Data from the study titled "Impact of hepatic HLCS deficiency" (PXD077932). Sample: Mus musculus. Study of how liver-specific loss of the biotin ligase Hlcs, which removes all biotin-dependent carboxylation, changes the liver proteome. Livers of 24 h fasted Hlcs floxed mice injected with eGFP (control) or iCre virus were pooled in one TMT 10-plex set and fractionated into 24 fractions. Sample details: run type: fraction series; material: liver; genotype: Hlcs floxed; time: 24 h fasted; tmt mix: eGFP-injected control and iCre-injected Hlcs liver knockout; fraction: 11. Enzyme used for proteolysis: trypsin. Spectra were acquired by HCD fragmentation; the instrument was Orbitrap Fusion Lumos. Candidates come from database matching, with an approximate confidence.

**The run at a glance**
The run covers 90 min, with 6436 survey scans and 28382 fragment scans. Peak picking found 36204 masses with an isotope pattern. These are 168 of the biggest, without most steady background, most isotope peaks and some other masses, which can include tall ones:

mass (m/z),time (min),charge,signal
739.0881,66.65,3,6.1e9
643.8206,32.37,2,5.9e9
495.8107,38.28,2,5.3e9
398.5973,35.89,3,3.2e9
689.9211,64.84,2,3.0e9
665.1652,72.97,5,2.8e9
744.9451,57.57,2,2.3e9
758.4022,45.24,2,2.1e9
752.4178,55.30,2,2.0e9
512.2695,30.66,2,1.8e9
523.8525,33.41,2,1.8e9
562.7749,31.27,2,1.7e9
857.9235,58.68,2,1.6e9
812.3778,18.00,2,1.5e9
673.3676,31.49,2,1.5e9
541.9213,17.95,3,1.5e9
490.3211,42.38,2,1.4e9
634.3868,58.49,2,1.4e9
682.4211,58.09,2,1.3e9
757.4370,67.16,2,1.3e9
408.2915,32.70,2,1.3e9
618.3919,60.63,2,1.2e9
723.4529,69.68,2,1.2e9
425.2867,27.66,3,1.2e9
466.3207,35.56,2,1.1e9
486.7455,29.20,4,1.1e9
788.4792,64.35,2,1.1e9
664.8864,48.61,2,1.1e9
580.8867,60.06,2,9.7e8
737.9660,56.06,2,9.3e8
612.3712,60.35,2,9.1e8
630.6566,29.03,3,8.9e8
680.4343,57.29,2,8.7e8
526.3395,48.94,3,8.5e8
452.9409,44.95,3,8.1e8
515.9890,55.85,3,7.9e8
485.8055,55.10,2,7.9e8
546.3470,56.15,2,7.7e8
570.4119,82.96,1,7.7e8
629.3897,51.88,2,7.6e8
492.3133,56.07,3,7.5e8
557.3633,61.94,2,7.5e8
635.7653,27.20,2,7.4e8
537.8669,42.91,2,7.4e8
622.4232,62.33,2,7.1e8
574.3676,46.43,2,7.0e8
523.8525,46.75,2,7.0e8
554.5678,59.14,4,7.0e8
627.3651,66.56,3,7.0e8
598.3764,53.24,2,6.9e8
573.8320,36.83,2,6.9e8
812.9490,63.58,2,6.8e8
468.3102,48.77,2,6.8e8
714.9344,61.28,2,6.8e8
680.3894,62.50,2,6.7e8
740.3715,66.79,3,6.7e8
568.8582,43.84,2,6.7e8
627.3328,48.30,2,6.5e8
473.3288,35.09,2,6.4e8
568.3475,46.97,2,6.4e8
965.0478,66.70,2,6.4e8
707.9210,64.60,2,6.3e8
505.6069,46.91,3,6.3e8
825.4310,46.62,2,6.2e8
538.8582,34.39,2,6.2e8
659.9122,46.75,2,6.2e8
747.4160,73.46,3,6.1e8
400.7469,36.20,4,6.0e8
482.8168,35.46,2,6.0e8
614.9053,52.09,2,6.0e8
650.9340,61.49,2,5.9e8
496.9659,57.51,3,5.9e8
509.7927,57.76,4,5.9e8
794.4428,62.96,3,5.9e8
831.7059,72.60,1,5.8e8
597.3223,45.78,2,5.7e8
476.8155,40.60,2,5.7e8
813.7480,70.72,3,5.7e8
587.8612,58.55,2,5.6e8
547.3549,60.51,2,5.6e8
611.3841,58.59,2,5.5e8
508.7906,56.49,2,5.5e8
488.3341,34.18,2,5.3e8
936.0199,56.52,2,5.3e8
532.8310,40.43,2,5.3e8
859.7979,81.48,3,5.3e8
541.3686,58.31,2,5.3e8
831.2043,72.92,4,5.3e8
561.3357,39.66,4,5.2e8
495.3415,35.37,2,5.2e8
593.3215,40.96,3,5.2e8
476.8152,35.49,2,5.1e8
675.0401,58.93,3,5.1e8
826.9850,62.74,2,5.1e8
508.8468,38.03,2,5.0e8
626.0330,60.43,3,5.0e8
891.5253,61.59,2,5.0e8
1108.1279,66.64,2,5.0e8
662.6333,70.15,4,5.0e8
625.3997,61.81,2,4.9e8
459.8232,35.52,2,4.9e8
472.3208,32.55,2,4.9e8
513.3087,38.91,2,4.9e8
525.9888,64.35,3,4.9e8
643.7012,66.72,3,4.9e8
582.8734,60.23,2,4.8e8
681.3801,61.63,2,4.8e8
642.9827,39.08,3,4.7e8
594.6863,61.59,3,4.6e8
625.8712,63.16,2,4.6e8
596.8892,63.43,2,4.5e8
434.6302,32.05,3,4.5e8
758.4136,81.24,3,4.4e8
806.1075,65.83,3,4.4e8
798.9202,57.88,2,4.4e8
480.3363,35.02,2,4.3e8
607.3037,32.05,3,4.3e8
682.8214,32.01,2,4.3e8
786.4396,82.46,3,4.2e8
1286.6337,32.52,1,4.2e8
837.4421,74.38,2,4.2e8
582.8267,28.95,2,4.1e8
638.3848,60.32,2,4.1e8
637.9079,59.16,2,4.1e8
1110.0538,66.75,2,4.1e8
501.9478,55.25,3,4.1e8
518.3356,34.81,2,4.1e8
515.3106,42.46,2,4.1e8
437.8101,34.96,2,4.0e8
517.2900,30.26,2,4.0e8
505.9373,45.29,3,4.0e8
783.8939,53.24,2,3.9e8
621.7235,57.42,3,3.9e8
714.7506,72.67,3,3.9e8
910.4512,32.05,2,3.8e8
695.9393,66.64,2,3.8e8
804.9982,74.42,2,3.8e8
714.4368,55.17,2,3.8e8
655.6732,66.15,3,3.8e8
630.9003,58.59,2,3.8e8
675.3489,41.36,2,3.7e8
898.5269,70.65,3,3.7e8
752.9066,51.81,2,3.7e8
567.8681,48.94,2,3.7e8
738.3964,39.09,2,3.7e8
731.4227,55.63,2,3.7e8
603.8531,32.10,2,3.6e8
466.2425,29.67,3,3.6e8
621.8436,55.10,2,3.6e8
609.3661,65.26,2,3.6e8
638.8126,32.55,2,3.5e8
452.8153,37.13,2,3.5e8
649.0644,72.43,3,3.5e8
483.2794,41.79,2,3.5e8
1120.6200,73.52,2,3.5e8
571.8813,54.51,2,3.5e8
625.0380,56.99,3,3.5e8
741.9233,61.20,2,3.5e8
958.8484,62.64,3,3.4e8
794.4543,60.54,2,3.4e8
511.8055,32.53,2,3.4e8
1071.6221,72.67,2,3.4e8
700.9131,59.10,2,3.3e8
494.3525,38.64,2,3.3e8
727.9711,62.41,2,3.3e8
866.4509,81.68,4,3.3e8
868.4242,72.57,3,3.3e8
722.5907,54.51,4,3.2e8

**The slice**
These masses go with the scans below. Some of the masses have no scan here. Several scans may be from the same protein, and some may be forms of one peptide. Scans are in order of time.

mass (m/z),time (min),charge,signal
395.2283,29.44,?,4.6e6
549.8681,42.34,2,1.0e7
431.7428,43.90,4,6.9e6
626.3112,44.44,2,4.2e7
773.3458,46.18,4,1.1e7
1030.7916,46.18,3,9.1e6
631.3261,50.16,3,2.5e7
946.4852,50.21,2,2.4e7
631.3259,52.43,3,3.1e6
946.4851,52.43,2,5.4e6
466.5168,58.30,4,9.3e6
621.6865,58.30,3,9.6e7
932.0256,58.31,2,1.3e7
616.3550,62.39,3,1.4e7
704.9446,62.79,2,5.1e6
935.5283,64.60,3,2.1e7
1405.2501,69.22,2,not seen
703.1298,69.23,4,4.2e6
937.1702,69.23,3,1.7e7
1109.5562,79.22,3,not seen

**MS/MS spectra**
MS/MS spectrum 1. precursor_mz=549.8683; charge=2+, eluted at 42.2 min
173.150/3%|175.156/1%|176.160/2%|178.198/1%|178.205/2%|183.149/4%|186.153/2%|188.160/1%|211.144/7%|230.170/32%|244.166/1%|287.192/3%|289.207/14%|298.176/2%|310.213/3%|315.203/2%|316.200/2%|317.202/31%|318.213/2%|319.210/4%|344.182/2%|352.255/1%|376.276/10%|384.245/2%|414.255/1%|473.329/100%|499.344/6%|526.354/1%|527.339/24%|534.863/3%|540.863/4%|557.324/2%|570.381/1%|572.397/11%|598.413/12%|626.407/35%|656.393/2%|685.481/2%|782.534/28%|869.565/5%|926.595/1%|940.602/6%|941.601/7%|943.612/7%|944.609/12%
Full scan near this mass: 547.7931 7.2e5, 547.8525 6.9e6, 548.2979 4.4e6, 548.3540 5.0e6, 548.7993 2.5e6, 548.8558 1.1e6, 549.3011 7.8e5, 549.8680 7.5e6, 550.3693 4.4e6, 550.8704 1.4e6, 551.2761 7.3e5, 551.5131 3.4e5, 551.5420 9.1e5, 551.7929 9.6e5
Annotation:
376.276	y1 +K(+229.16)
473.329	y2 +P
572.397	y3 +V
685.481	y4 +I
540.863	prec-H2O++
310.213	internal IVP
230.170	whole tag
Sequences that fit:
  GLSRIVPK(+229.16) (confidence 0.90)
Protein: AF4/FMR2 family member 3 (Aff3, P51827)

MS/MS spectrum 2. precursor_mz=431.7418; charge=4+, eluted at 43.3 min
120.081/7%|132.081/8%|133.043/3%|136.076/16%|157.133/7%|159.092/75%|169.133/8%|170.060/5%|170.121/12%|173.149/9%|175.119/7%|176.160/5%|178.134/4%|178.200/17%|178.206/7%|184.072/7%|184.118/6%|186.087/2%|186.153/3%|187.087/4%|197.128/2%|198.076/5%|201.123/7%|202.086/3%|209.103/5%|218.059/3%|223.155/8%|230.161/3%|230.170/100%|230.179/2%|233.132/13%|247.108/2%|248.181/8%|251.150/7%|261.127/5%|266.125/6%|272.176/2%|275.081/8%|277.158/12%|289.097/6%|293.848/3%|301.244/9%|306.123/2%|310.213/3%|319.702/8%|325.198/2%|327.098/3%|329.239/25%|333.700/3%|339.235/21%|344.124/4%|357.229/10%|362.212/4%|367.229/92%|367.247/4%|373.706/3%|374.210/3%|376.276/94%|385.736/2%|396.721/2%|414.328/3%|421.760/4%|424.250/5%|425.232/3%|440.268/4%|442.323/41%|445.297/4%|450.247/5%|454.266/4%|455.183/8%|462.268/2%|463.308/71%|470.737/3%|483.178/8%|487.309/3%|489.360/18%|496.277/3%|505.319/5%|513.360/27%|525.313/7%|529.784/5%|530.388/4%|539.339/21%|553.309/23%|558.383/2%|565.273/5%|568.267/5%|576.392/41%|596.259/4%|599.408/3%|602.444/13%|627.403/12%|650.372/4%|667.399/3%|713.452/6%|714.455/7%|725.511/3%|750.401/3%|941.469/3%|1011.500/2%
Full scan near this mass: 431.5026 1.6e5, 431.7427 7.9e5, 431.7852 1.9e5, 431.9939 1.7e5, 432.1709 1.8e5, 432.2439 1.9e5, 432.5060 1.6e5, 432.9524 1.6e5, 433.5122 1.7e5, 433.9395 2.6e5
Annotation:
376.276	y1 +K(+229.16)
463.308	y2 +S
576.392	y3 +L
713.452	y4 +H
357.229	y4++
529.784	y8++
367.229	b1 +(+229.16)-H
184.118	b1++
553.309	b2 +W
277.158	b2++
333.700	b3++ +I
362.212	b4++ +G
470.737	b6++ +C(+57.02)G
1011.500	b7 +A
445.297	y2-H2O
223.155	y2-H2O++
558.383	y3-H2O
339.235	a1
525.313	a2
201.123	internal LS
209.103	internal AH
218.059	internal GC(+57.02)
251.150	internal HL
266.125	internal GAH
275.081	internal GC(+57.02)G
289.097	internal C(+57.02)GA
133.043	immonium C(cam)
159.092	immonium W
230.170	whole tag
Sequences that fit:
  (+229.16)-HWIGC(+57.02)GAHLSK(+229.16) (confidence 0.99)
Protein: Small ribosomal subunit protein bS16m (Mrps16, Q9CPX7)

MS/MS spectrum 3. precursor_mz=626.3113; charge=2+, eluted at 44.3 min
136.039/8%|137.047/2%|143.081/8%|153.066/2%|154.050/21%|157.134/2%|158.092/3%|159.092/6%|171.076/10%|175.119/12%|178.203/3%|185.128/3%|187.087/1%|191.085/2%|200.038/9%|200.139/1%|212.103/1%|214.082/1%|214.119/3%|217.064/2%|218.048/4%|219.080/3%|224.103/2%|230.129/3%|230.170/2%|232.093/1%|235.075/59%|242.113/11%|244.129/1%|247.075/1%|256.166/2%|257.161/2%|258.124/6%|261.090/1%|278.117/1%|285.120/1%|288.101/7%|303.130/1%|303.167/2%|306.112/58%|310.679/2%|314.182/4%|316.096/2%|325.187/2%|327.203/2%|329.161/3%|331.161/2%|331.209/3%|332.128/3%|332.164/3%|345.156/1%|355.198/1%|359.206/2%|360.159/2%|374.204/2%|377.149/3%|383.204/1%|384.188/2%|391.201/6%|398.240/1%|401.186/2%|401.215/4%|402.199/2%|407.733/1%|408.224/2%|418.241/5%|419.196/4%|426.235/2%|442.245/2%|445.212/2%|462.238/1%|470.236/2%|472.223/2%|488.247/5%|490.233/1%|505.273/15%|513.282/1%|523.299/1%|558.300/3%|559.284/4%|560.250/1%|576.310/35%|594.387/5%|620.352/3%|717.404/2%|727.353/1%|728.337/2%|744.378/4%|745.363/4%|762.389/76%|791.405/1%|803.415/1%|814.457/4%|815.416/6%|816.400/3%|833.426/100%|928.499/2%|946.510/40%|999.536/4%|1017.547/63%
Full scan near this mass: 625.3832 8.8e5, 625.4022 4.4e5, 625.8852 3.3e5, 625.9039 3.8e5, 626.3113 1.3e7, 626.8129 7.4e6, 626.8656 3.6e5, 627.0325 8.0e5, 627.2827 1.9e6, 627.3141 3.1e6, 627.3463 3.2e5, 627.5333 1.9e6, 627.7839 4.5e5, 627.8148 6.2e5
Annotation:
175.119	y1 +R
331.209	y3 +GV
418.241	y4 +S
505.273	y5 +S
576.310	y6 +A
762.389	y7 +W
833.426	y8 +A
946.510	y9 +L
1017.547	y10 +A
235.075	b2 +SM(+15.99)
306.112	b3 +A
419.196	b4 +L
490.233	b5 +A
158.092	y1-NH3
257.161	y2-NH3
314.182	y3-NH3
401.215	y4-NH3
488.247	y5-NH3
558.300	y6-H2O
559.284	y6-NH3
744.378	y7-H2O
745.363	y7-NH3
815.416	y8-H2O
816.400	y8-NH3
928.499	y9-H2O
999.536	y10-H2O
171.076	b2-CH4SO
217.064	b2-H2O
242.113	b3-CH4SO
288.101	b3-H2O
355.198	b4-CH4SO
401.186	b4-H2O
426.235	b5-CH4SO
472.223	b5-H2O
278.117	a3
391.201	a4
462.238	a5
157.134	internal AL-CO
185.128	internal AL
191.085	internal M(+15.99)A-CO
214.082	internal SSG-H2O
219.080	internal M(+15.99)A
230.129	internal AW-CO
232.093	internal SSG
244.129	internal SGV
256.166	internal ALA
258.124	internal AW
303.130	internal ASSG
329.161	internal AWA
331.161	internal SSGV
332.164	internal M(+15.99)AL
345.156	internal WAS
442.245	internal ALAW
159.092	immonium W
Sequences that fit:
  SM(+15.99)ALAWASSGVR (confidence 0.99)
Protein: Peroxisomal trans-2-enoyl-CoA reductase (Pecr, Q99MZ7)

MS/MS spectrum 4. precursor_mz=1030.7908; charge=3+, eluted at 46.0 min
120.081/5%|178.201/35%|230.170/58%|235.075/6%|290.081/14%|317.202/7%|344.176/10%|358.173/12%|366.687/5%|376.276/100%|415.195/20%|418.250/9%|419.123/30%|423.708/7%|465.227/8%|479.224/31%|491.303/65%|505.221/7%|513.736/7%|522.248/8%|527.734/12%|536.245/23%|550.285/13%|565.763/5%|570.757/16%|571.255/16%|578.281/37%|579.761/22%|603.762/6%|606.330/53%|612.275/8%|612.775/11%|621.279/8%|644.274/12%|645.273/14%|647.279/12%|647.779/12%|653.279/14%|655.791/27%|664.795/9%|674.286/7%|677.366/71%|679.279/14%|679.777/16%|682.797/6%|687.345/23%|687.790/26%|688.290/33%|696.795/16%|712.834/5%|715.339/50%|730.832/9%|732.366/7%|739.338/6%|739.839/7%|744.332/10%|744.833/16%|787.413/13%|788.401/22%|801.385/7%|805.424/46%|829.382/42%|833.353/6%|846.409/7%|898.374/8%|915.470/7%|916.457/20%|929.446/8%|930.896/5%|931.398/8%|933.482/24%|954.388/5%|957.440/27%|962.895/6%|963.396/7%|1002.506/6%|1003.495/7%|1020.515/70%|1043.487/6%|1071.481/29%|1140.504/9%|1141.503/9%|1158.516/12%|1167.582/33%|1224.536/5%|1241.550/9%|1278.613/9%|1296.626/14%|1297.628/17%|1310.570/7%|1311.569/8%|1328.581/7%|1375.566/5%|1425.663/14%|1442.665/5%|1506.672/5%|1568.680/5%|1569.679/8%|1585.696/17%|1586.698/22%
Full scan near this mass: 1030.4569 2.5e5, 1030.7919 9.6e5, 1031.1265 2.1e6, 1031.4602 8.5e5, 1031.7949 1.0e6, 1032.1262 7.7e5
Annotation:
376.276	y1 +K(+229.16)
491.303	y2 +D
606.330	y3 +D
677.366	y4 +A
805.424	y5 +Q
933.482	y6 +Q
1020.515	y7 +S
1167.582	y8 +F
1296.626	y9 +E
1425.663	y10 +E
1585.696	y11 +C(+57.02)
317.202	b1 +(+229.16)-S
418.250	b2 +T
578.281	b3 +C(+57.02)
715.339	b4 +H
358.173	b4++
829.382	b5 +N
415.195	b5++
957.440	b6 +Q
479.224	b6++
1071.481	b7 +N
536.245	b7++
1158.516	b8 +S
579.761	b8++
653.279	b9++ +M(+15.99)
696.795	b10++ +S
833.353	b12++ +IC(+57.02)
787.413	y5-H2O
788.401	y5-NH3
915.470	y6-H2O
916.457	y6-NH3
1002.506	y7-H2O
1003.495	y7-NH3
1278.613	y9-H2O
1568.680	y11-NH3
527.734	b7-NH3++
1140.504	b8-H2O
570.757	b8-H2O++
1241.550	b9-CH4SO
644.274	b9-H2O++
1328.581	b10-CH4SO
1375.566	b10-NH3
687.790	b10-H2O++
744.332	b11-H2O++
550.285	a3
687.345	a4
801.385	a5
929.446	a6
1043.487	a7
235.075	internal SM(+15.99)
290.081	internal C(+57.02)E
419.123	internal C(+57.02)EE
120.081	immonium F
230.170	whole tag
571.255	b8-H2O++ M+1
688.290	b10-H2O++ M+1
744.833	b11-H2O++ M+1
1141.503	b8-H2O M+1
1297.628	y9 M+1
1569.679	y11-NH3 M+1
1586.698	y11 M+1
Sequences that fit:
  (+229.16)-STC(+57.02)HNQNSM(+15.99)SIC(+57.02)EEFSQQADDK(+229.16) (confidence 0.99)
Protein: Pregnancy zone protein (Pzp, Q61838)

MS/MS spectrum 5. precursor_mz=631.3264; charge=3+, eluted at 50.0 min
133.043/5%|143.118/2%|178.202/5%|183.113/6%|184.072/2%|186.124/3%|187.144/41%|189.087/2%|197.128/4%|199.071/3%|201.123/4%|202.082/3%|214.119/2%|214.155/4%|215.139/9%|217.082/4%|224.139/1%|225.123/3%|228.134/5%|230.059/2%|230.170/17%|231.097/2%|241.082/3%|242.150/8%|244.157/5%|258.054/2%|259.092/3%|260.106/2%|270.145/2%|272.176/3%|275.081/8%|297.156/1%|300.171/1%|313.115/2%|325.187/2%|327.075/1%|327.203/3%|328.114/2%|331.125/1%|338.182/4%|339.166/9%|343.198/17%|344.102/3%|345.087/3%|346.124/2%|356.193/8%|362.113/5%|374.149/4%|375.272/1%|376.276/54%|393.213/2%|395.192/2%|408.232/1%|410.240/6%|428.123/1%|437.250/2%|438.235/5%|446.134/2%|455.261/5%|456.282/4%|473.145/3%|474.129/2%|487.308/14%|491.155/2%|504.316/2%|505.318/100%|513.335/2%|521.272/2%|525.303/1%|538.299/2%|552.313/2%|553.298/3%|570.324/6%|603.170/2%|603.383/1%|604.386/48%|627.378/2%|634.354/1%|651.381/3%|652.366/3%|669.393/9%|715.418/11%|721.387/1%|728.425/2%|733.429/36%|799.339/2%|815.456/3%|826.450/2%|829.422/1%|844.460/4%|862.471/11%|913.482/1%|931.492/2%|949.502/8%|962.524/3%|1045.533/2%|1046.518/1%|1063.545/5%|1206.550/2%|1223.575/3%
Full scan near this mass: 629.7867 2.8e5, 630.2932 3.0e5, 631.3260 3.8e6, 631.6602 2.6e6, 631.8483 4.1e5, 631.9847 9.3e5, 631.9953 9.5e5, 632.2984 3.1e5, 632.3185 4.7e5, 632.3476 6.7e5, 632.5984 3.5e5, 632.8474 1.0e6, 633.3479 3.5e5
Annotation:
376.276	y1 +K(+229.16)
505.318	y2 +E
604.386	y3 +V
733.429	y4 +E
862.471	y5 +E
949.502	y6 +S
1063.545	y7 +N
1223.575	y8 +C(+57.02)
215.139	b2 +TI
343.198	b3 +Q
456.282	b4 +L
570.324	b5 +N
669.393	b6 +V
829.422	b7 +C(+57.02)
487.308	y2-H2O
244.157	y2-H2O++
715.418	y4-H2O
844.460	y5-H2O
931.492	y6-H2O
1045.533	y7-H2O
1046.518	y7-NH3
1206.550	y8-NH3
197.128	b2-H2O
325.187	b3-H2O
552.313	b5-H2O
553.298	b5-NH3
651.381	b6-H2O
652.366	b6-NH3
187.144	a2
184.072	internal NS-H2O
186.124	internal NV-CO
189.087	internal SE-CO
199.071	internal SE-H2O
202.082	internal NS
214.119	internal NV
214.155	internal IQ-CO
217.082	internal SE
228.134	internal LN
231.097	internal EE-CO
241.082	internal EE-H2O
242.150	internal IQ
259.092	internal EE
260.106	internal VC(+57.02)
275.081	internal C(+57.02)N
313.115	internal NSE-H2O
327.203	internal LNV
328.114	internal SEE-H2O
331.125	internal NSE
344.102	internal C(+57.02)NS-H2O
346.124	internal SEE
356.193	internal QLN
362.113	internal C(+57.02)NS
374.149	internal NVC(+57.02)
455.261	internal QLNV
491.155	internal C(+57.02)NSE
133.043	immonium C(cam)
230.170	whole tag
Sequences that fit:
  TIQLNVC(+57.02)NSEEVEK(+229.16) (confidence 0.99)
Protein: D-beta-hydroxybutyrate dehydrogenase, mitochondrial (Bdh1, Q80XN0)

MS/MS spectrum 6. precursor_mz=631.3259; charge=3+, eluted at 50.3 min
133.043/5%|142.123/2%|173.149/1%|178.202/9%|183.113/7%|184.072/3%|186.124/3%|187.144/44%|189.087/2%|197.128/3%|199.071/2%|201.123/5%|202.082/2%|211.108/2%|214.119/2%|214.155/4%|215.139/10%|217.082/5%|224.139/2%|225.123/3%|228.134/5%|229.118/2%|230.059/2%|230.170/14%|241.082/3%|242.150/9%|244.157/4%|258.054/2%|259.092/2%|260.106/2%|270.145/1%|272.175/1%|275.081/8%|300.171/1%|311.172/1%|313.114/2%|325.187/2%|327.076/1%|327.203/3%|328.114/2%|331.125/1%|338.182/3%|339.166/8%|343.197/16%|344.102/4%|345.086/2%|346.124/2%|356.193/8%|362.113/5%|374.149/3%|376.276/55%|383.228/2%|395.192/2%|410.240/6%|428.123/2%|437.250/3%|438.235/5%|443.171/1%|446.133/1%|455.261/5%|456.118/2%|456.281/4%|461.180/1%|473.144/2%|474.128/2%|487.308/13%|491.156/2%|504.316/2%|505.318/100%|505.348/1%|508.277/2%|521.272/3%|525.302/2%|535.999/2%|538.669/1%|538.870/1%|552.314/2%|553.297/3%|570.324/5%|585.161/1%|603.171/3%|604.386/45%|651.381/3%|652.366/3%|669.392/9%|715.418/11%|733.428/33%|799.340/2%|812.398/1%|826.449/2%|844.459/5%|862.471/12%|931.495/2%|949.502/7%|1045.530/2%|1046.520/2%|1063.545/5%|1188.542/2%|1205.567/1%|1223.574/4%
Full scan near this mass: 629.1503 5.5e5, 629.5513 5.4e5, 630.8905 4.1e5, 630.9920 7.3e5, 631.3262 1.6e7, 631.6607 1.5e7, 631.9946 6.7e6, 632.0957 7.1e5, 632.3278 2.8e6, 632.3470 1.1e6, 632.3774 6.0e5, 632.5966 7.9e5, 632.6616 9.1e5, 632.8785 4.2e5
The same precursor as scan 5 and at about the same time. Recurring here: scan 5's y1, y2, y3, y4, y5, y6, y7 and y8.
Annotation:
376.276	y1 +K(+229.16)
505.318	y2 +E
604.386	y3 +V
733.428	y4 +E
862.471	y5 +E
949.502	y6 +S
1063.545	y7 +N
1223.574	y8 +C(+57.02)
215.139	b2 +TI
343.197	b3 +Q
456.281	b4 +L
570.324	b5 +N
669.392	b6 +V
487.308	y2-H2O
244.157	y2-H2O++
715.418	y4-H2O
844.459	y5-H2O
931.495	y6-H2O
1045.530	y7-H2O
1046.520	y7-NH3
1205.567	y8-H2O
197.128	b2-H2O
325.187	b3-H2O
552.314	b5-H2O
553.297	b5-NH3
651.381	b6-H2O
652.366	b6-NH3
812.398	b7-NH3
187.144	a2
184.072	internal NS-H2O
186.124	internal NV-CO
189.087	internal SE-CO
199.071	internal SE-H2O
201.123	internal EV-CO
202.082	internal NS
211.108	internal EV-H2O
214.119	internal NV
214.155	internal IQ-CO
217.082	internal SE
228.134	internal LN
229.118	internal EV
241.082	internal EE-H2O
242.150	internal IQ
259.092	internal EE
260.106	internal VC(+57.02)
275.081	internal C(+57.02)N
313.114	internal NSE-H2O
327.203	internal LNV
328.114	internal SEE-H2O
331.125	internal NSE
344.102	internal C(+57.02)NS-H2O
346.124	internal SEE
356.193	internal QLN
362.113	internal C(+57.02)NS
374.149	internal NVC(+57.02)
455.261	internal QLNV
461.180	internal VC(+57.02)NS
491.156	internal C(+57.02)NSE
133.043	immonium C(cam)
230.170	whole tag
Sequences that fit:
  TIQLNVC(+57.02)NSEEVEK(+229.16) (confidence 0.99)
Protein: D-beta-hydroxybutyrate dehydrogenase, mitochondrial (Bdh1, Q80XN0)

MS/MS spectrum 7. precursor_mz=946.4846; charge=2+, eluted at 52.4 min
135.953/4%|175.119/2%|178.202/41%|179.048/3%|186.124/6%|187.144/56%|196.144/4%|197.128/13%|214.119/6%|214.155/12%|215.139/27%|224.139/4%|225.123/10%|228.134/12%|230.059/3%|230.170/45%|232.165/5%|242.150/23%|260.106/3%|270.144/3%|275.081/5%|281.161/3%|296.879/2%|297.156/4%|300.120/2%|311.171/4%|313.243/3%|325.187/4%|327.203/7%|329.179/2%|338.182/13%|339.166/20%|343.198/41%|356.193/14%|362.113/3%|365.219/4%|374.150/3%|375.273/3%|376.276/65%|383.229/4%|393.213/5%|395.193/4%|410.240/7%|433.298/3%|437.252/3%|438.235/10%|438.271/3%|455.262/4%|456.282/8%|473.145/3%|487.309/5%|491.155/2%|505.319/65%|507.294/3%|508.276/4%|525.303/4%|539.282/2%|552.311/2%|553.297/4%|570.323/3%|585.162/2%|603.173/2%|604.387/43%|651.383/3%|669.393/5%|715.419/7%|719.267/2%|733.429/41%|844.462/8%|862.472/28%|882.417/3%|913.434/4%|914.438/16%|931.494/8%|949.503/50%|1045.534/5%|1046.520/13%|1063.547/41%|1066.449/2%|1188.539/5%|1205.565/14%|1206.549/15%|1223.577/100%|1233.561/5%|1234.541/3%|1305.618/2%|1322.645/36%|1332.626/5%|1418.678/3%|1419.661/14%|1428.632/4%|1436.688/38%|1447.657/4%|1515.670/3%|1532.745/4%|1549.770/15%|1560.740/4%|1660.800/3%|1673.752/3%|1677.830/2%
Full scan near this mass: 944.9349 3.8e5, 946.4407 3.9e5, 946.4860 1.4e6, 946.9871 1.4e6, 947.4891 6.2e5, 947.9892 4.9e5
Same neutral mass as scan 6, at another charge, but 2 min later. Shared peaks include scan 6's y1, y2, y3, y4, y5, y6, y7 and y8.
Annotation:
376.276	y1 +K(+229.16)
505.319	y2 +E
604.387	y3 +V
733.429	y4 +E
862.472	y5 +E
949.503	y6 +S
1063.547	y7 +N
1223.577	y8 +C(+57.02)
1322.645	y9 +V
1436.688	y10 +N
1549.770	y11 +L
1677.830	y12 +Q
215.139	b2 +TI
343.198	b3 +Q
456.282	b4 +L
570.323	b5 +N
669.393	b6 +V
487.309	y2-H2O
715.419	y4-H2O
844.462	y5-H2O
931.494	y6-H2O
1045.534	y7-H2O
1046.520	y7-NH3
1205.565	y8-H2O
1206.549	y8-NH3
1305.618	y9-NH3
1418.678	y10-H2O
1419.661	y10-NH3
1532.745	y11-NH3
1660.800	y12-NH3
197.128	b2-H2O
325.187	b3-H2O
438.271	b4-H2O
552.311	b5-H2O
553.297	b5-NH3
651.383	b6-H2O
187.144	a2
186.124	internal NV-CO
214.119	internal NV
214.155	internal IQ-CO
228.134	internal LN
242.150	internal IQ
260.106	internal VC(+57.02)
275.081	internal C(+57.02)N
327.203	internal LNV
356.193	internal QLN
362.113	internal C(+57.02)NS
374.150	internal NVC(+57.02)
455.262	internal QLNV
491.155	internal C(+57.02)NSE
230.170	whole tag
Sequences that fit:
  TIQLNVC(+57.02)NSEEVEK(+229.16) (confidence 0.99)
Protein: D-beta-hydroxybutyrate dehydrogenase, mitochondrial (Bdh1, Q80XN0)

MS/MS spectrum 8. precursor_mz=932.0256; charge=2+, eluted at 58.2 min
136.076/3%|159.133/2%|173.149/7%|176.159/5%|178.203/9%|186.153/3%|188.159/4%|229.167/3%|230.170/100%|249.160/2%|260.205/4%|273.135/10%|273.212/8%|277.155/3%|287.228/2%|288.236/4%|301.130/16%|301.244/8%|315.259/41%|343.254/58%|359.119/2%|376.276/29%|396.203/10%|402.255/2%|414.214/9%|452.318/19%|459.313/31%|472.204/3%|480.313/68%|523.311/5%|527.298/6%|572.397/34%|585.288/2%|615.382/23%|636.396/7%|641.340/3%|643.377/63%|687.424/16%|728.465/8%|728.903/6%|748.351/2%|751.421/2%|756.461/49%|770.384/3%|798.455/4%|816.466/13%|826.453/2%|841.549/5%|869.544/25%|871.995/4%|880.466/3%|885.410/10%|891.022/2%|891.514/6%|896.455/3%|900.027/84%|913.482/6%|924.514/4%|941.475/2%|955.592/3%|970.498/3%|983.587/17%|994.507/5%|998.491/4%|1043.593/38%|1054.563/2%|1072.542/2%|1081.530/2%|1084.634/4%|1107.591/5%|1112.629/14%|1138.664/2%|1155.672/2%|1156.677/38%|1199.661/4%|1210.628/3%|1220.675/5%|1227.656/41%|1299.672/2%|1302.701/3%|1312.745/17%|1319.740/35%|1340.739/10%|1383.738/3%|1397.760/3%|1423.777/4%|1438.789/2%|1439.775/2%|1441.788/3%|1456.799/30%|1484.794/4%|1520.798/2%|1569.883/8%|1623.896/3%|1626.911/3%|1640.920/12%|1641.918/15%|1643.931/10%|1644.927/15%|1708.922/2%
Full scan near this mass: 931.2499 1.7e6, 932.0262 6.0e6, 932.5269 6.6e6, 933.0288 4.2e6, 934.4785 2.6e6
Annotation:
376.276	y1 +K(+229.16)
523.311	y2 +M(+15.99)
636.396	y3 +I
751.421	y4 +D
880.466	y5 +E
994.507	y6 +N
1107.591	y7 +L
1220.675	y8 +L
1383.738	y9 +Y
1520.798	y10 +H
343.254	b1 +(+229.16)-I
480.313	b2 +H
643.377	b3 +Y
756.461	b4 +L
869.544	b5 +L
983.587	b6 +N
1112.629	b7 +E
1227.656	b8 +D
1340.739	b9 +I
459.313	y2-CH4SO
572.397	y3-CH4SO
687.424	y4-CH4SO
816.466	y5-CH4SO
1043.593	y7-CH4SO
1156.677	y8-CH4SO
1319.740	y9-CH4SO
1456.799	y10-CH4SO
1210.628	b8-NH3
1423.777	b10-CH4SO
315.259	a1
452.318	a2
615.382	a3
728.465	a4
841.549	a5
955.592	a6
1084.634	a7
1199.661	a8
1312.745	a9
900.027	prec-CH4SO++
359.119	internal NED
414.214	internal HYL
472.204	internal LNED
527.298	internal HYLL
136.076	immonium Y
230.170	whole tag
Sequences that fit:
  (+229.16)-IHYLLNEDIM(+15.99)K(+229.16) (confidence 0.99)
Protein: Pregnancy zone protein (Pzp, Q61838)

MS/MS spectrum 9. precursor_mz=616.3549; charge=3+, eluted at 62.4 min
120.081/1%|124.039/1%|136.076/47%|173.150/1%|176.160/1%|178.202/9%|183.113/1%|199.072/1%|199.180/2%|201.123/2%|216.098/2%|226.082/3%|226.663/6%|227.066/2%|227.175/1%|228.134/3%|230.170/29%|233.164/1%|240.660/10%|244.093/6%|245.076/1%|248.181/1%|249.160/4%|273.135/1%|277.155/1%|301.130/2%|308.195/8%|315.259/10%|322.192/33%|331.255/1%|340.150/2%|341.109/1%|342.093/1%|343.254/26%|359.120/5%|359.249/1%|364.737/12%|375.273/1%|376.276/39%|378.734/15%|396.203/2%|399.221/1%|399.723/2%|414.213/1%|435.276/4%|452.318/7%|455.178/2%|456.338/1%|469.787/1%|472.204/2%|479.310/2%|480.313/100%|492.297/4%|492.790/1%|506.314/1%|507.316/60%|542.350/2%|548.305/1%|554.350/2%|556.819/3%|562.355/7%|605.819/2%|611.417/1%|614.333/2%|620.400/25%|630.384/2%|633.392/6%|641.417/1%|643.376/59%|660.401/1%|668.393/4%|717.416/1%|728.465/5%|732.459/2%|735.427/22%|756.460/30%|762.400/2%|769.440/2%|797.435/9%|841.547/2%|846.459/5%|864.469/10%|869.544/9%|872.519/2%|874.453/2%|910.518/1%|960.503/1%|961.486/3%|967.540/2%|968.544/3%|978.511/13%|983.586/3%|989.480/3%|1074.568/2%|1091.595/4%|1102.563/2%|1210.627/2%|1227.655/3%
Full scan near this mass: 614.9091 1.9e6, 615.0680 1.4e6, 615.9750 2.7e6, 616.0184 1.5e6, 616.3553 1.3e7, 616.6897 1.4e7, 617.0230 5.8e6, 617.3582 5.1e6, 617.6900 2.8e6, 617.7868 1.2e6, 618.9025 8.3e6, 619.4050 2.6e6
Compared with scan 8, this peptide measures about 15.99 Da lighter. Recurring here: that scan's b1, b2, b3, b4, b5, b6, b8 and y1. Shifted by that mass: scan 8's y2 to 507.316, y3 to 620.400, y4 to 735.427, y5 to 864.469, y6 to 978.511.
Annotation:
376.276	y1 +K(+229.16)
507.316	y2 +M
620.400	y3 +I
735.427	y4 +D
864.469	y5 +E
978.511	y6 +N
1091.595	y7 +L
343.254	b1 +(+229.16)-I
480.313	b2 +H
240.660	b2++
643.376	b3 +Y
322.192	b3++
756.460	b4 +L
378.734	b4++
869.544	b5 +L
435.276	b5++
983.586	b6 +N
492.297	b6++
556.819	b7++ +E
1227.655	b8 +D
614.333	b8++
359.249	y1-NH3
717.416	y4-H2O
846.459	y5-H2O
960.503	y6-H2O
961.486	y6-NH3
1074.568	y7-NH3
548.305	b7-NH3++
1210.627	b8-NH3
605.819	b8-NH3++
315.259	a1
452.318	a2
728.465	a4
841.547	a5
199.180	internal LL-CO
216.098	internal NE-CO
226.082	internal NE-H2O
227.066	internal ED-H2O
227.175	internal LL
228.134	internal LN
244.093	internal NE
245.076	internal ED
249.160	internal YL-CO
273.135	internal HY-CO
277.155	internal YL
301.130	internal HY
341.109	internal NED-H2O
359.120	internal NED
414.213	internal HYL
472.204	internal LNED
136.076	immonium Y
230.170	whole tag
Sequences that fit:
  (+229.16)-IHYLLNEDIMK(+229.16) (confidence 0.99)
Protein: Pregnancy zone protein (Pzp, Q61838)
Looks chimeric with: (+229.16)-LPGGNEIGM(+15.99)VAWK(+229.16) (3+), giving b4 554.350, y2 562.355, y3 633.392, b5 668.393, y4 732.459, b6 797.435, b7 910.518, b8 967.540

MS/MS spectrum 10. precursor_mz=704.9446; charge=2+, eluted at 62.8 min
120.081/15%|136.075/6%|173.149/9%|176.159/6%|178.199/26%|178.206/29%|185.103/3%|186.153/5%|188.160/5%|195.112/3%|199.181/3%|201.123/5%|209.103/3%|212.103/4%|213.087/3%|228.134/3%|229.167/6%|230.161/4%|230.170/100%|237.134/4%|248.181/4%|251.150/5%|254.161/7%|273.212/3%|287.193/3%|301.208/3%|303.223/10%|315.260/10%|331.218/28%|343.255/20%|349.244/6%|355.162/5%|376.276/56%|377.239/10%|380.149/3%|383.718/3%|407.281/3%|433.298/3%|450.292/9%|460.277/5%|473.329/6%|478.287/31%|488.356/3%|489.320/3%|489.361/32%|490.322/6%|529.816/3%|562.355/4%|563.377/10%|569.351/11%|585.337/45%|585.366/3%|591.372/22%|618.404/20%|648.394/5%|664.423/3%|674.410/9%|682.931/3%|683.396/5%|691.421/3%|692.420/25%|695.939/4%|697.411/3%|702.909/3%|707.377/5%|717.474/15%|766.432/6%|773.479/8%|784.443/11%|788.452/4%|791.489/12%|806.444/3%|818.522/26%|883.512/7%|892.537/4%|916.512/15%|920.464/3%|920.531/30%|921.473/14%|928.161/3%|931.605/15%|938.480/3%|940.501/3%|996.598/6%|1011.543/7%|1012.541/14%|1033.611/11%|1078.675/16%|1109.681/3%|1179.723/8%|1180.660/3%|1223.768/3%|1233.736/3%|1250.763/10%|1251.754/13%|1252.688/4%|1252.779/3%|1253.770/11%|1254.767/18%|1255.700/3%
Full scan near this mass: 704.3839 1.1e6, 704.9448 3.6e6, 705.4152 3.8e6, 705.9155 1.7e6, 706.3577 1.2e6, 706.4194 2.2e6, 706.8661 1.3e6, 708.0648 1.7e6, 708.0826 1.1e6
Annotation:
376.276	y1 +K(+229.16)
489.361	y2 +I
618.404	y3 +E
717.474	y4 +V
818.522	y5 +T
931.605	y6 +I
1078.675	y7 +F
331.218	b1 +(+229.16)-T
478.287	b2 +F
591.372	b3 +I
692.420	b4 +T
791.489	b5 +V
920.531	b6 +E
1033.611	b7 +I
460.277	b2-H2O
674.410	b4-H2O
773.479	b5-H2O
303.223	a1
450.292	a2
563.377	a3
664.423	a4
892.537	a6
695.939	prec-H2O++
120.081	immonium F
230.170	whole tag
Sequences that fit:
  (+229.16)-TFITVEIK(+229.16) (confidence 0.99)
Protein: Pregnancy zone protein (Pzp, Q61838)

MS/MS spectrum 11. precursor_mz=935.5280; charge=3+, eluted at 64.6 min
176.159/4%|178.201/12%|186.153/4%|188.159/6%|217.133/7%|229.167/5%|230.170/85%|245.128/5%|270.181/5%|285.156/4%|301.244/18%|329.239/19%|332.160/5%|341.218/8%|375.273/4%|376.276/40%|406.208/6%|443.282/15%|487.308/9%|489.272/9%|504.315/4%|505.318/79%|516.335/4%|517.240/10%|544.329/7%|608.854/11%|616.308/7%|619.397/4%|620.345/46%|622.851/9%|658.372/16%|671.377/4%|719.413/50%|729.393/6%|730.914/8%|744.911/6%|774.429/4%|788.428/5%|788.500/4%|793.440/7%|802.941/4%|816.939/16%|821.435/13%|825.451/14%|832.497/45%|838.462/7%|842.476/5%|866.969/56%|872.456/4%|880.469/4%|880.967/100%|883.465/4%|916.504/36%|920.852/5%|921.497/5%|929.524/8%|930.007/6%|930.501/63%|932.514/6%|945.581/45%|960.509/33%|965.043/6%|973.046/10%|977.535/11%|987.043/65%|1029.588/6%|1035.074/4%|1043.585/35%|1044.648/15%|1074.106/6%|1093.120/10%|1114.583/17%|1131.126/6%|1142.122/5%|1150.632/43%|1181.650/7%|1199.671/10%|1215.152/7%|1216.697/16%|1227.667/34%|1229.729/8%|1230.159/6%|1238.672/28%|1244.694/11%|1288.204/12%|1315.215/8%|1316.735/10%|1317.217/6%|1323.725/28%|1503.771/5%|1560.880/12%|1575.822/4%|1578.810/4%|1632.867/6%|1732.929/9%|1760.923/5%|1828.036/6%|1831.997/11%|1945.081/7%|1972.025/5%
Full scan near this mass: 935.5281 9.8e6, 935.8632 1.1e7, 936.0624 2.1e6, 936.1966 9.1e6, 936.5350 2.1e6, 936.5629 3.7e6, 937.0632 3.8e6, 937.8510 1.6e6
Annotation:
376.276	y1 +K(+229.16)
505.318	y2 +E
620.345	y3 +D
719.413	y4 +V
832.497	y5 +L
945.581	y6 +L
1044.648	y7 +V
1229.729	y9 +GQ
1560.880	y12 +PFS
1828.036	y15 +PGL
1074.106	y17++ +YR
1131.126	y18++ +N
1181.650	y19++ +T
1238.672	y20++ +N
329.239	b1 +(+229.16)-V
443.282	b2 +N
544.329	b3 +T
658.372	b4 +N
821.435	b5 +Y
977.535	b6 +R
489.272	b6++
1244.694	b9 +PGL
622.851	b9++
671.377	b10++ +P
744.911	b11++ +F
788.428	b12++ +S
1632.867	b13 +G
816.939	b13++
1760.923	b14 +Q
880.967	b14++
930.501	b15++ +V
987.043	b16++ +L
1043.585	b17++ +L
1093.120	b18++ +V
1150.632	b19++ +D
1215.152	b20++ +E
487.308	y2-H2O
1230.159	y20-NH3++
960.509	b6-NH3
1114.583	b8-NH3
1227.667	b9-NH3
1323.725	b10-H2O
872.456	b14-NH3++
921.497	b15-H2O++
1035.074	b17-NH3++
1142.122	b19-NH3++
301.244	a1
516.335	a3
793.440	a5
1216.697	a9
1732.929	a14
929.524	prec-H2O+++
217.133	internal PF-CO
245.128	internal PF
285.156	internal GQV
332.160	internal PFS
341.218	internal QVL
517.240	internal PFSGQ
616.308	internal PFSGQV
230.170	whole tag
Sequences that fit:
  (+229.16)-VNTNYRPGLPFSGQVLLVDEK(+229.16) (confidence 0.99)
Protein: Pregnancy zone protein (Pzp, Q61838)

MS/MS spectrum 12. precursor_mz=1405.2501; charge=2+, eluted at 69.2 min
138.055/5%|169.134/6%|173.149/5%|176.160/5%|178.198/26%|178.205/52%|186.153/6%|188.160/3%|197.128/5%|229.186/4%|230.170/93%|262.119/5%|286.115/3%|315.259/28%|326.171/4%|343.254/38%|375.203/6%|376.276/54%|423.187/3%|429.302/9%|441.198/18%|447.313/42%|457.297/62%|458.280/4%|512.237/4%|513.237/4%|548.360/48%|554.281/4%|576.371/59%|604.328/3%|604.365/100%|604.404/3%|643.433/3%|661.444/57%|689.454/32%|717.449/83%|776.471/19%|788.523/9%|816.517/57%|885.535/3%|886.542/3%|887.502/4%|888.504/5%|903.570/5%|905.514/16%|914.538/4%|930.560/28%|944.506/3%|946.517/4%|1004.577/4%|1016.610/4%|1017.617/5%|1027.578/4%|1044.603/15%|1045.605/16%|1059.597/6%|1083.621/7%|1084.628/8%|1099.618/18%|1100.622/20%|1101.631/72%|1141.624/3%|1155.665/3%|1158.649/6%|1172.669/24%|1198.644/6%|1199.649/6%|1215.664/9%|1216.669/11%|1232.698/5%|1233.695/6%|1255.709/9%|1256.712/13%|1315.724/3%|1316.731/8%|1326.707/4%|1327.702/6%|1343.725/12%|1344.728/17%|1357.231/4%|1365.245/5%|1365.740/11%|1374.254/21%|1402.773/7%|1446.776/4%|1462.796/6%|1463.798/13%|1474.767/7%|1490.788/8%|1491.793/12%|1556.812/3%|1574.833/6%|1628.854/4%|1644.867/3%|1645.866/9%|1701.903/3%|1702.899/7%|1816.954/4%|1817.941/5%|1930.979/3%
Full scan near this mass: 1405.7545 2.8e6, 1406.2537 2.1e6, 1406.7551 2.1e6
Annotation:
376.276	y1 +K(+229.16)
447.313	y2 +A
548.360	y3 +T
661.444	y4 +I
776.471	y5 +D
905.514	y6 +E
1004.577	y7 +V
1172.669	y9 +AP
343.254	b1 +(+229.16)-I
457.297	b2 +N
604.365	b3 +F
717.449	b4 +L
816.517	b5 +V
930.560	b6 +N
1044.603	b7 +N
1101.631	b8 +G
1158.649	b9 +G
1215.664	b10 +G
1343.725	b11 +Q
1490.788	b12 +F
643.433	y4-H2O
887.502	y6-H2O
1255.709	y10-CH4SO
1402.773	y11-CH4SO
1701.903	y15-CH4SO
1027.578	b7-NH3
1083.621	b8-H2O
1141.624	b9-NH3
1198.644	b10-NH3
1326.707	b11-NH3
1644.867	b14-CH4SO
315.259	a1
429.302	a2
576.371	a3
689.454	a4
788.523	a5
1016.610	a7
1315.724	a11
1462.796	a12
169.134	internal PV-CO
197.128	internal PV
262.119	internal NF
286.115	internal NNG
326.171	internal PVE
375.203	internal NFL
441.198	internal PVED
554.281	internal PVEDI
230.170	whole tag
1017.617	a7 M+1
1045.605	b7 M+1
1084.628	b8-H2O M+1
1199.649	b10-NH3 M+1
1216.669	b10 M+1
1256.712	y10-CH4SO M+1
1327.702	b11-NH3 M+1
1344.728	b11 M+1
1491.793	b12 M+1
Sequences that fit:
  (+229.16)-INFLVNNGGGQFM(+15.99)APVEDITAK(+229.16) (confidence 0.99)
Protein: Peroxisomal trans-2-enoyl-CoA reductase (Pecr, Q99MZ7)

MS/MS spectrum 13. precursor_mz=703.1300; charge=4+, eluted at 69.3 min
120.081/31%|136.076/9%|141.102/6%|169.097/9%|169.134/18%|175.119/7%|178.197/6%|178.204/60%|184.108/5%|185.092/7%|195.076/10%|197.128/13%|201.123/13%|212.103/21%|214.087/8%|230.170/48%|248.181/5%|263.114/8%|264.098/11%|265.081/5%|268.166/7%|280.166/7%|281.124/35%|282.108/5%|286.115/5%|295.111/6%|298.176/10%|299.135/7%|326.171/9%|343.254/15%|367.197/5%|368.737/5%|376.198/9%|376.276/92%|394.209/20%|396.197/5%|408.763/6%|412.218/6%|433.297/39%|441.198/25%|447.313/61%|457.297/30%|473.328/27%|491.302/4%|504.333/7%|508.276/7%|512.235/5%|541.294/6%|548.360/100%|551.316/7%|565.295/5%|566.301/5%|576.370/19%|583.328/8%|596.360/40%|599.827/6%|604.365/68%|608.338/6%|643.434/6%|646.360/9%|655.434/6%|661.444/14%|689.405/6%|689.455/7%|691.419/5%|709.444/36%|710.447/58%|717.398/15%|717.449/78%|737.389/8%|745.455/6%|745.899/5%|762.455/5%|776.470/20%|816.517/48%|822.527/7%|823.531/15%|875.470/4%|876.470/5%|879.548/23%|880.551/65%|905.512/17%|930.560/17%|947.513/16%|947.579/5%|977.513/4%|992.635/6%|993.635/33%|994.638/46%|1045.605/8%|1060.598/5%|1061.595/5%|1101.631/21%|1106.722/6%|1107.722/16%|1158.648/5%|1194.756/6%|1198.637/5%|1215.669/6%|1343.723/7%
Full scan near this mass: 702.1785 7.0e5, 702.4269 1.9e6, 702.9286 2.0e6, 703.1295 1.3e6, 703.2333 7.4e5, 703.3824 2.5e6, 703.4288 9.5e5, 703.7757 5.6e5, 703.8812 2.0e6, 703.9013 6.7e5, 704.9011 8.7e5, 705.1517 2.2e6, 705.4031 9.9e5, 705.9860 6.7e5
The same neutral mass as scan 12, at another charge and at about the same time. Recurring here: scan 12's b10, b11, y1, y2, y3, y4, y5 and y6.
Annotation:
376.276	y1 +K(+229.16)
447.313	y2 +A
548.360	y3 +T
661.444	y4 +I
776.470	y5 +D
905.512	y6 +E
551.316	y8++ +PV
343.254	b1 +(+229.16)-I
457.297	b2 +N
604.365	b3 +F
717.449	b4 +L
816.517	b5 +V
930.560	b6 +N
1101.631	b8 +NG
1158.648	b9 +G
1215.669	b10 +G
1343.723	b11 +Q
643.434	y4-H2O
1198.637	b10-NH3
576.370	a3
689.455	a4
268.166	internal APV
286.115	internal NNG
326.171	internal PVE
441.198	internal PVED
120.081	immonium F
230.170	whole tag
Sequences that fit:
  (+229.16)-INFLVNNGGGQFM(+15.99)APVEDITAK(+229.16) (confidence 0.99)
Protein: Peroxisomal trans-2-enoyl-CoA reductase (Pecr, Q99MZ7)

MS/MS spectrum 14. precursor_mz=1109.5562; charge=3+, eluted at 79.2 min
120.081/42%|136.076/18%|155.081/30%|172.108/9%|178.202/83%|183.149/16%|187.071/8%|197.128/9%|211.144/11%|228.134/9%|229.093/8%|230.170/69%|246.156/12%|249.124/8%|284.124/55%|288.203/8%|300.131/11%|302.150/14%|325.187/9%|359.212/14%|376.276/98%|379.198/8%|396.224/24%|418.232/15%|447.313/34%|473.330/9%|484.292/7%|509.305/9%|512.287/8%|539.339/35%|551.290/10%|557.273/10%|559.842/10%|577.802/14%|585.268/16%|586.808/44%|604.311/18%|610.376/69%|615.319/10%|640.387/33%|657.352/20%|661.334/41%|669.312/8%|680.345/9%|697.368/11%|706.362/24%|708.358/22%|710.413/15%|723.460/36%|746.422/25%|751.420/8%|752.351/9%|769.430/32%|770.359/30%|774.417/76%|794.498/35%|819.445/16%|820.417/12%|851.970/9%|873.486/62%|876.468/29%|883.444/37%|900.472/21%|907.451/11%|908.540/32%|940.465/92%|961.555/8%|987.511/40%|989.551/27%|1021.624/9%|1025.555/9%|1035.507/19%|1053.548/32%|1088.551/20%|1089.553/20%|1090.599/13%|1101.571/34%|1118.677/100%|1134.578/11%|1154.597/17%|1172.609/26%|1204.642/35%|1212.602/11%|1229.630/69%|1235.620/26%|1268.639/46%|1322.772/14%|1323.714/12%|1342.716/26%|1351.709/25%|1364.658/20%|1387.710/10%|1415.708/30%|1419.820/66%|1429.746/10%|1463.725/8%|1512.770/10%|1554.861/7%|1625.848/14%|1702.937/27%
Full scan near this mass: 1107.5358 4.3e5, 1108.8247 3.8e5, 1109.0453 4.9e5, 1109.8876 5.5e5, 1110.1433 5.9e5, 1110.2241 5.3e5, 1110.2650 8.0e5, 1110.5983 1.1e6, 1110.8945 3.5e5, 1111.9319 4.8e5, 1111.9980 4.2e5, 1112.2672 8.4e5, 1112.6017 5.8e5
Annotation:
376.276	y1 +K(+229.16)
539.339	y2 +Y
640.387	y3 +T
769.430	y4 +E
900.472	y5 +M
1088.551	y7 +TS
1235.620	y8 +F
1364.658	y9 +E
1463.725	y10 +V
418.232	b2 +(+229.16)-GM
604.311	b3 +W
661.334	b4 +G
774.417	b5 +L
873.486	b6 +V
1101.571	b8 +NN
1172.609	b9 +A
1229.630	b10 +G
1342.716	b11 +I
1429.746	b12 +S
751.420	y4-H2O
883.444	y5-NH3
1154.597	b9-H2O
1212.602	b10-NH3
1512.770	b13-H2O
746.422	a5
300.131	internal NNA
120.081	immonium F
136.076	immonium Y
230.170	whole tag
1089.553	y7 M+1
Sequences that fit:
  (+229.16)-GMWGLVNNAGISTFGEVEFTSMETYK(+229.16) (confidence 0.99)
Protein: D-beta-hydroxybutyrate dehydrogenase, mitochondrial (Bdh1, Q80XN0)

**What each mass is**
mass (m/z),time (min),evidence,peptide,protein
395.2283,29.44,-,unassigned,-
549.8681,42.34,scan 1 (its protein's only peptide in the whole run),GLSRIVPK(+229.16),Aff3 (rests on one peptide)
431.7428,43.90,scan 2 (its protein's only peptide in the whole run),(+229.16)-HWIGC(+57.02)GAHLSK(+229.16),Mrps16 (rests on one peptide)
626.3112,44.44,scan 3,SM(+15.99)ALAWASSGVR,Pecr
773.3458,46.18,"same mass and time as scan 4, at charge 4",(+229.16)-STC(+57.02)HNQNSM(+15.99)SIC(+57.02)EEFSQQADDK(+229.16),Pzp
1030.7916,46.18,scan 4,(+229.16)-STC(+57.02)HNQNSM(+15.99)SIC(+57.02)EEFSQQADDK(+229.16),Pzp
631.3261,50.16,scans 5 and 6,TIQLNVC(+57.02)NSEEVEK(+229.16),Bdh1
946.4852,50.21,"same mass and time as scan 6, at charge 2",TIQLNVC(+57.02)NSEEVEK(+229.16),Bdh1
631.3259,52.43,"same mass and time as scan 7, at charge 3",TIQLNVC(+57.02)NSEEVEK(+229.16),Bdh1
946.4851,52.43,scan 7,TIQLNVC(+57.02)NSEEVEK(+229.16),Bdh1
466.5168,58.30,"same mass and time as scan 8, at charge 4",(+229.16)-IHYLLNEDIM(+15.99)K(+229.16),Pzp
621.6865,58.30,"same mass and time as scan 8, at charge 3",(+229.16)-IHYLLNEDIM(+15.99)K(+229.16),Pzp
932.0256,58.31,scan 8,(+229.16)-IHYLLNEDIM(+15.99)K(+229.16),Pzp
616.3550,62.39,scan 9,(+229.16)-IHYLLNEDIMK(+229.16),Pzp
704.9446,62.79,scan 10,(+229.16)-TFITVEIK(+229.16),Pzp
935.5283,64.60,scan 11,(+229.16)-VNTNYRPGLPFSGQVLLVDEK(+229.16),Pzp
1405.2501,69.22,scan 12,(+229.16)-INFLVNNGGGQFM(+15.99)APVEDITAK(+229.16),Pecr
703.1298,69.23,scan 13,(+229.16)-INFLVNNGGGQFM(+15.99)APVEDITAK(+229.16),Pecr
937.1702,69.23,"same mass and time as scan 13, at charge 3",(+229.16)-INFLVNNGGGQFM(+15.99)APVEDITAK(+229.16),Pecr
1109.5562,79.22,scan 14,(+229.16)-GMWGLVNNAGISTFGEVEFTSMETYK(+229.16),Bdh1

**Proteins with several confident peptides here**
- Scans 3, 12 and 13: 2 peptides of Peroxisomal trans-2-enoyl-CoA reductase (Pecr, Q99MZ7). These scans cover residues 101-122 and 184-195 of its 303 residues.
- Scans 4, 8, 9, 10 and 11: 4 peptides of Pregnancy zone protein (Pzp, Q61838). These scans cover residues 99-106, 275-296, 354-374 and 477-487 of its 1495 residues.
- Scans 5, 6, 7 and 14: 2 peptides of D-beta-hydroxybutyrate dehydrogenase, mitochondrial (Bdh1, Q80XN0). These scans cover residues 109-122 and 137-162 of its 343 residues.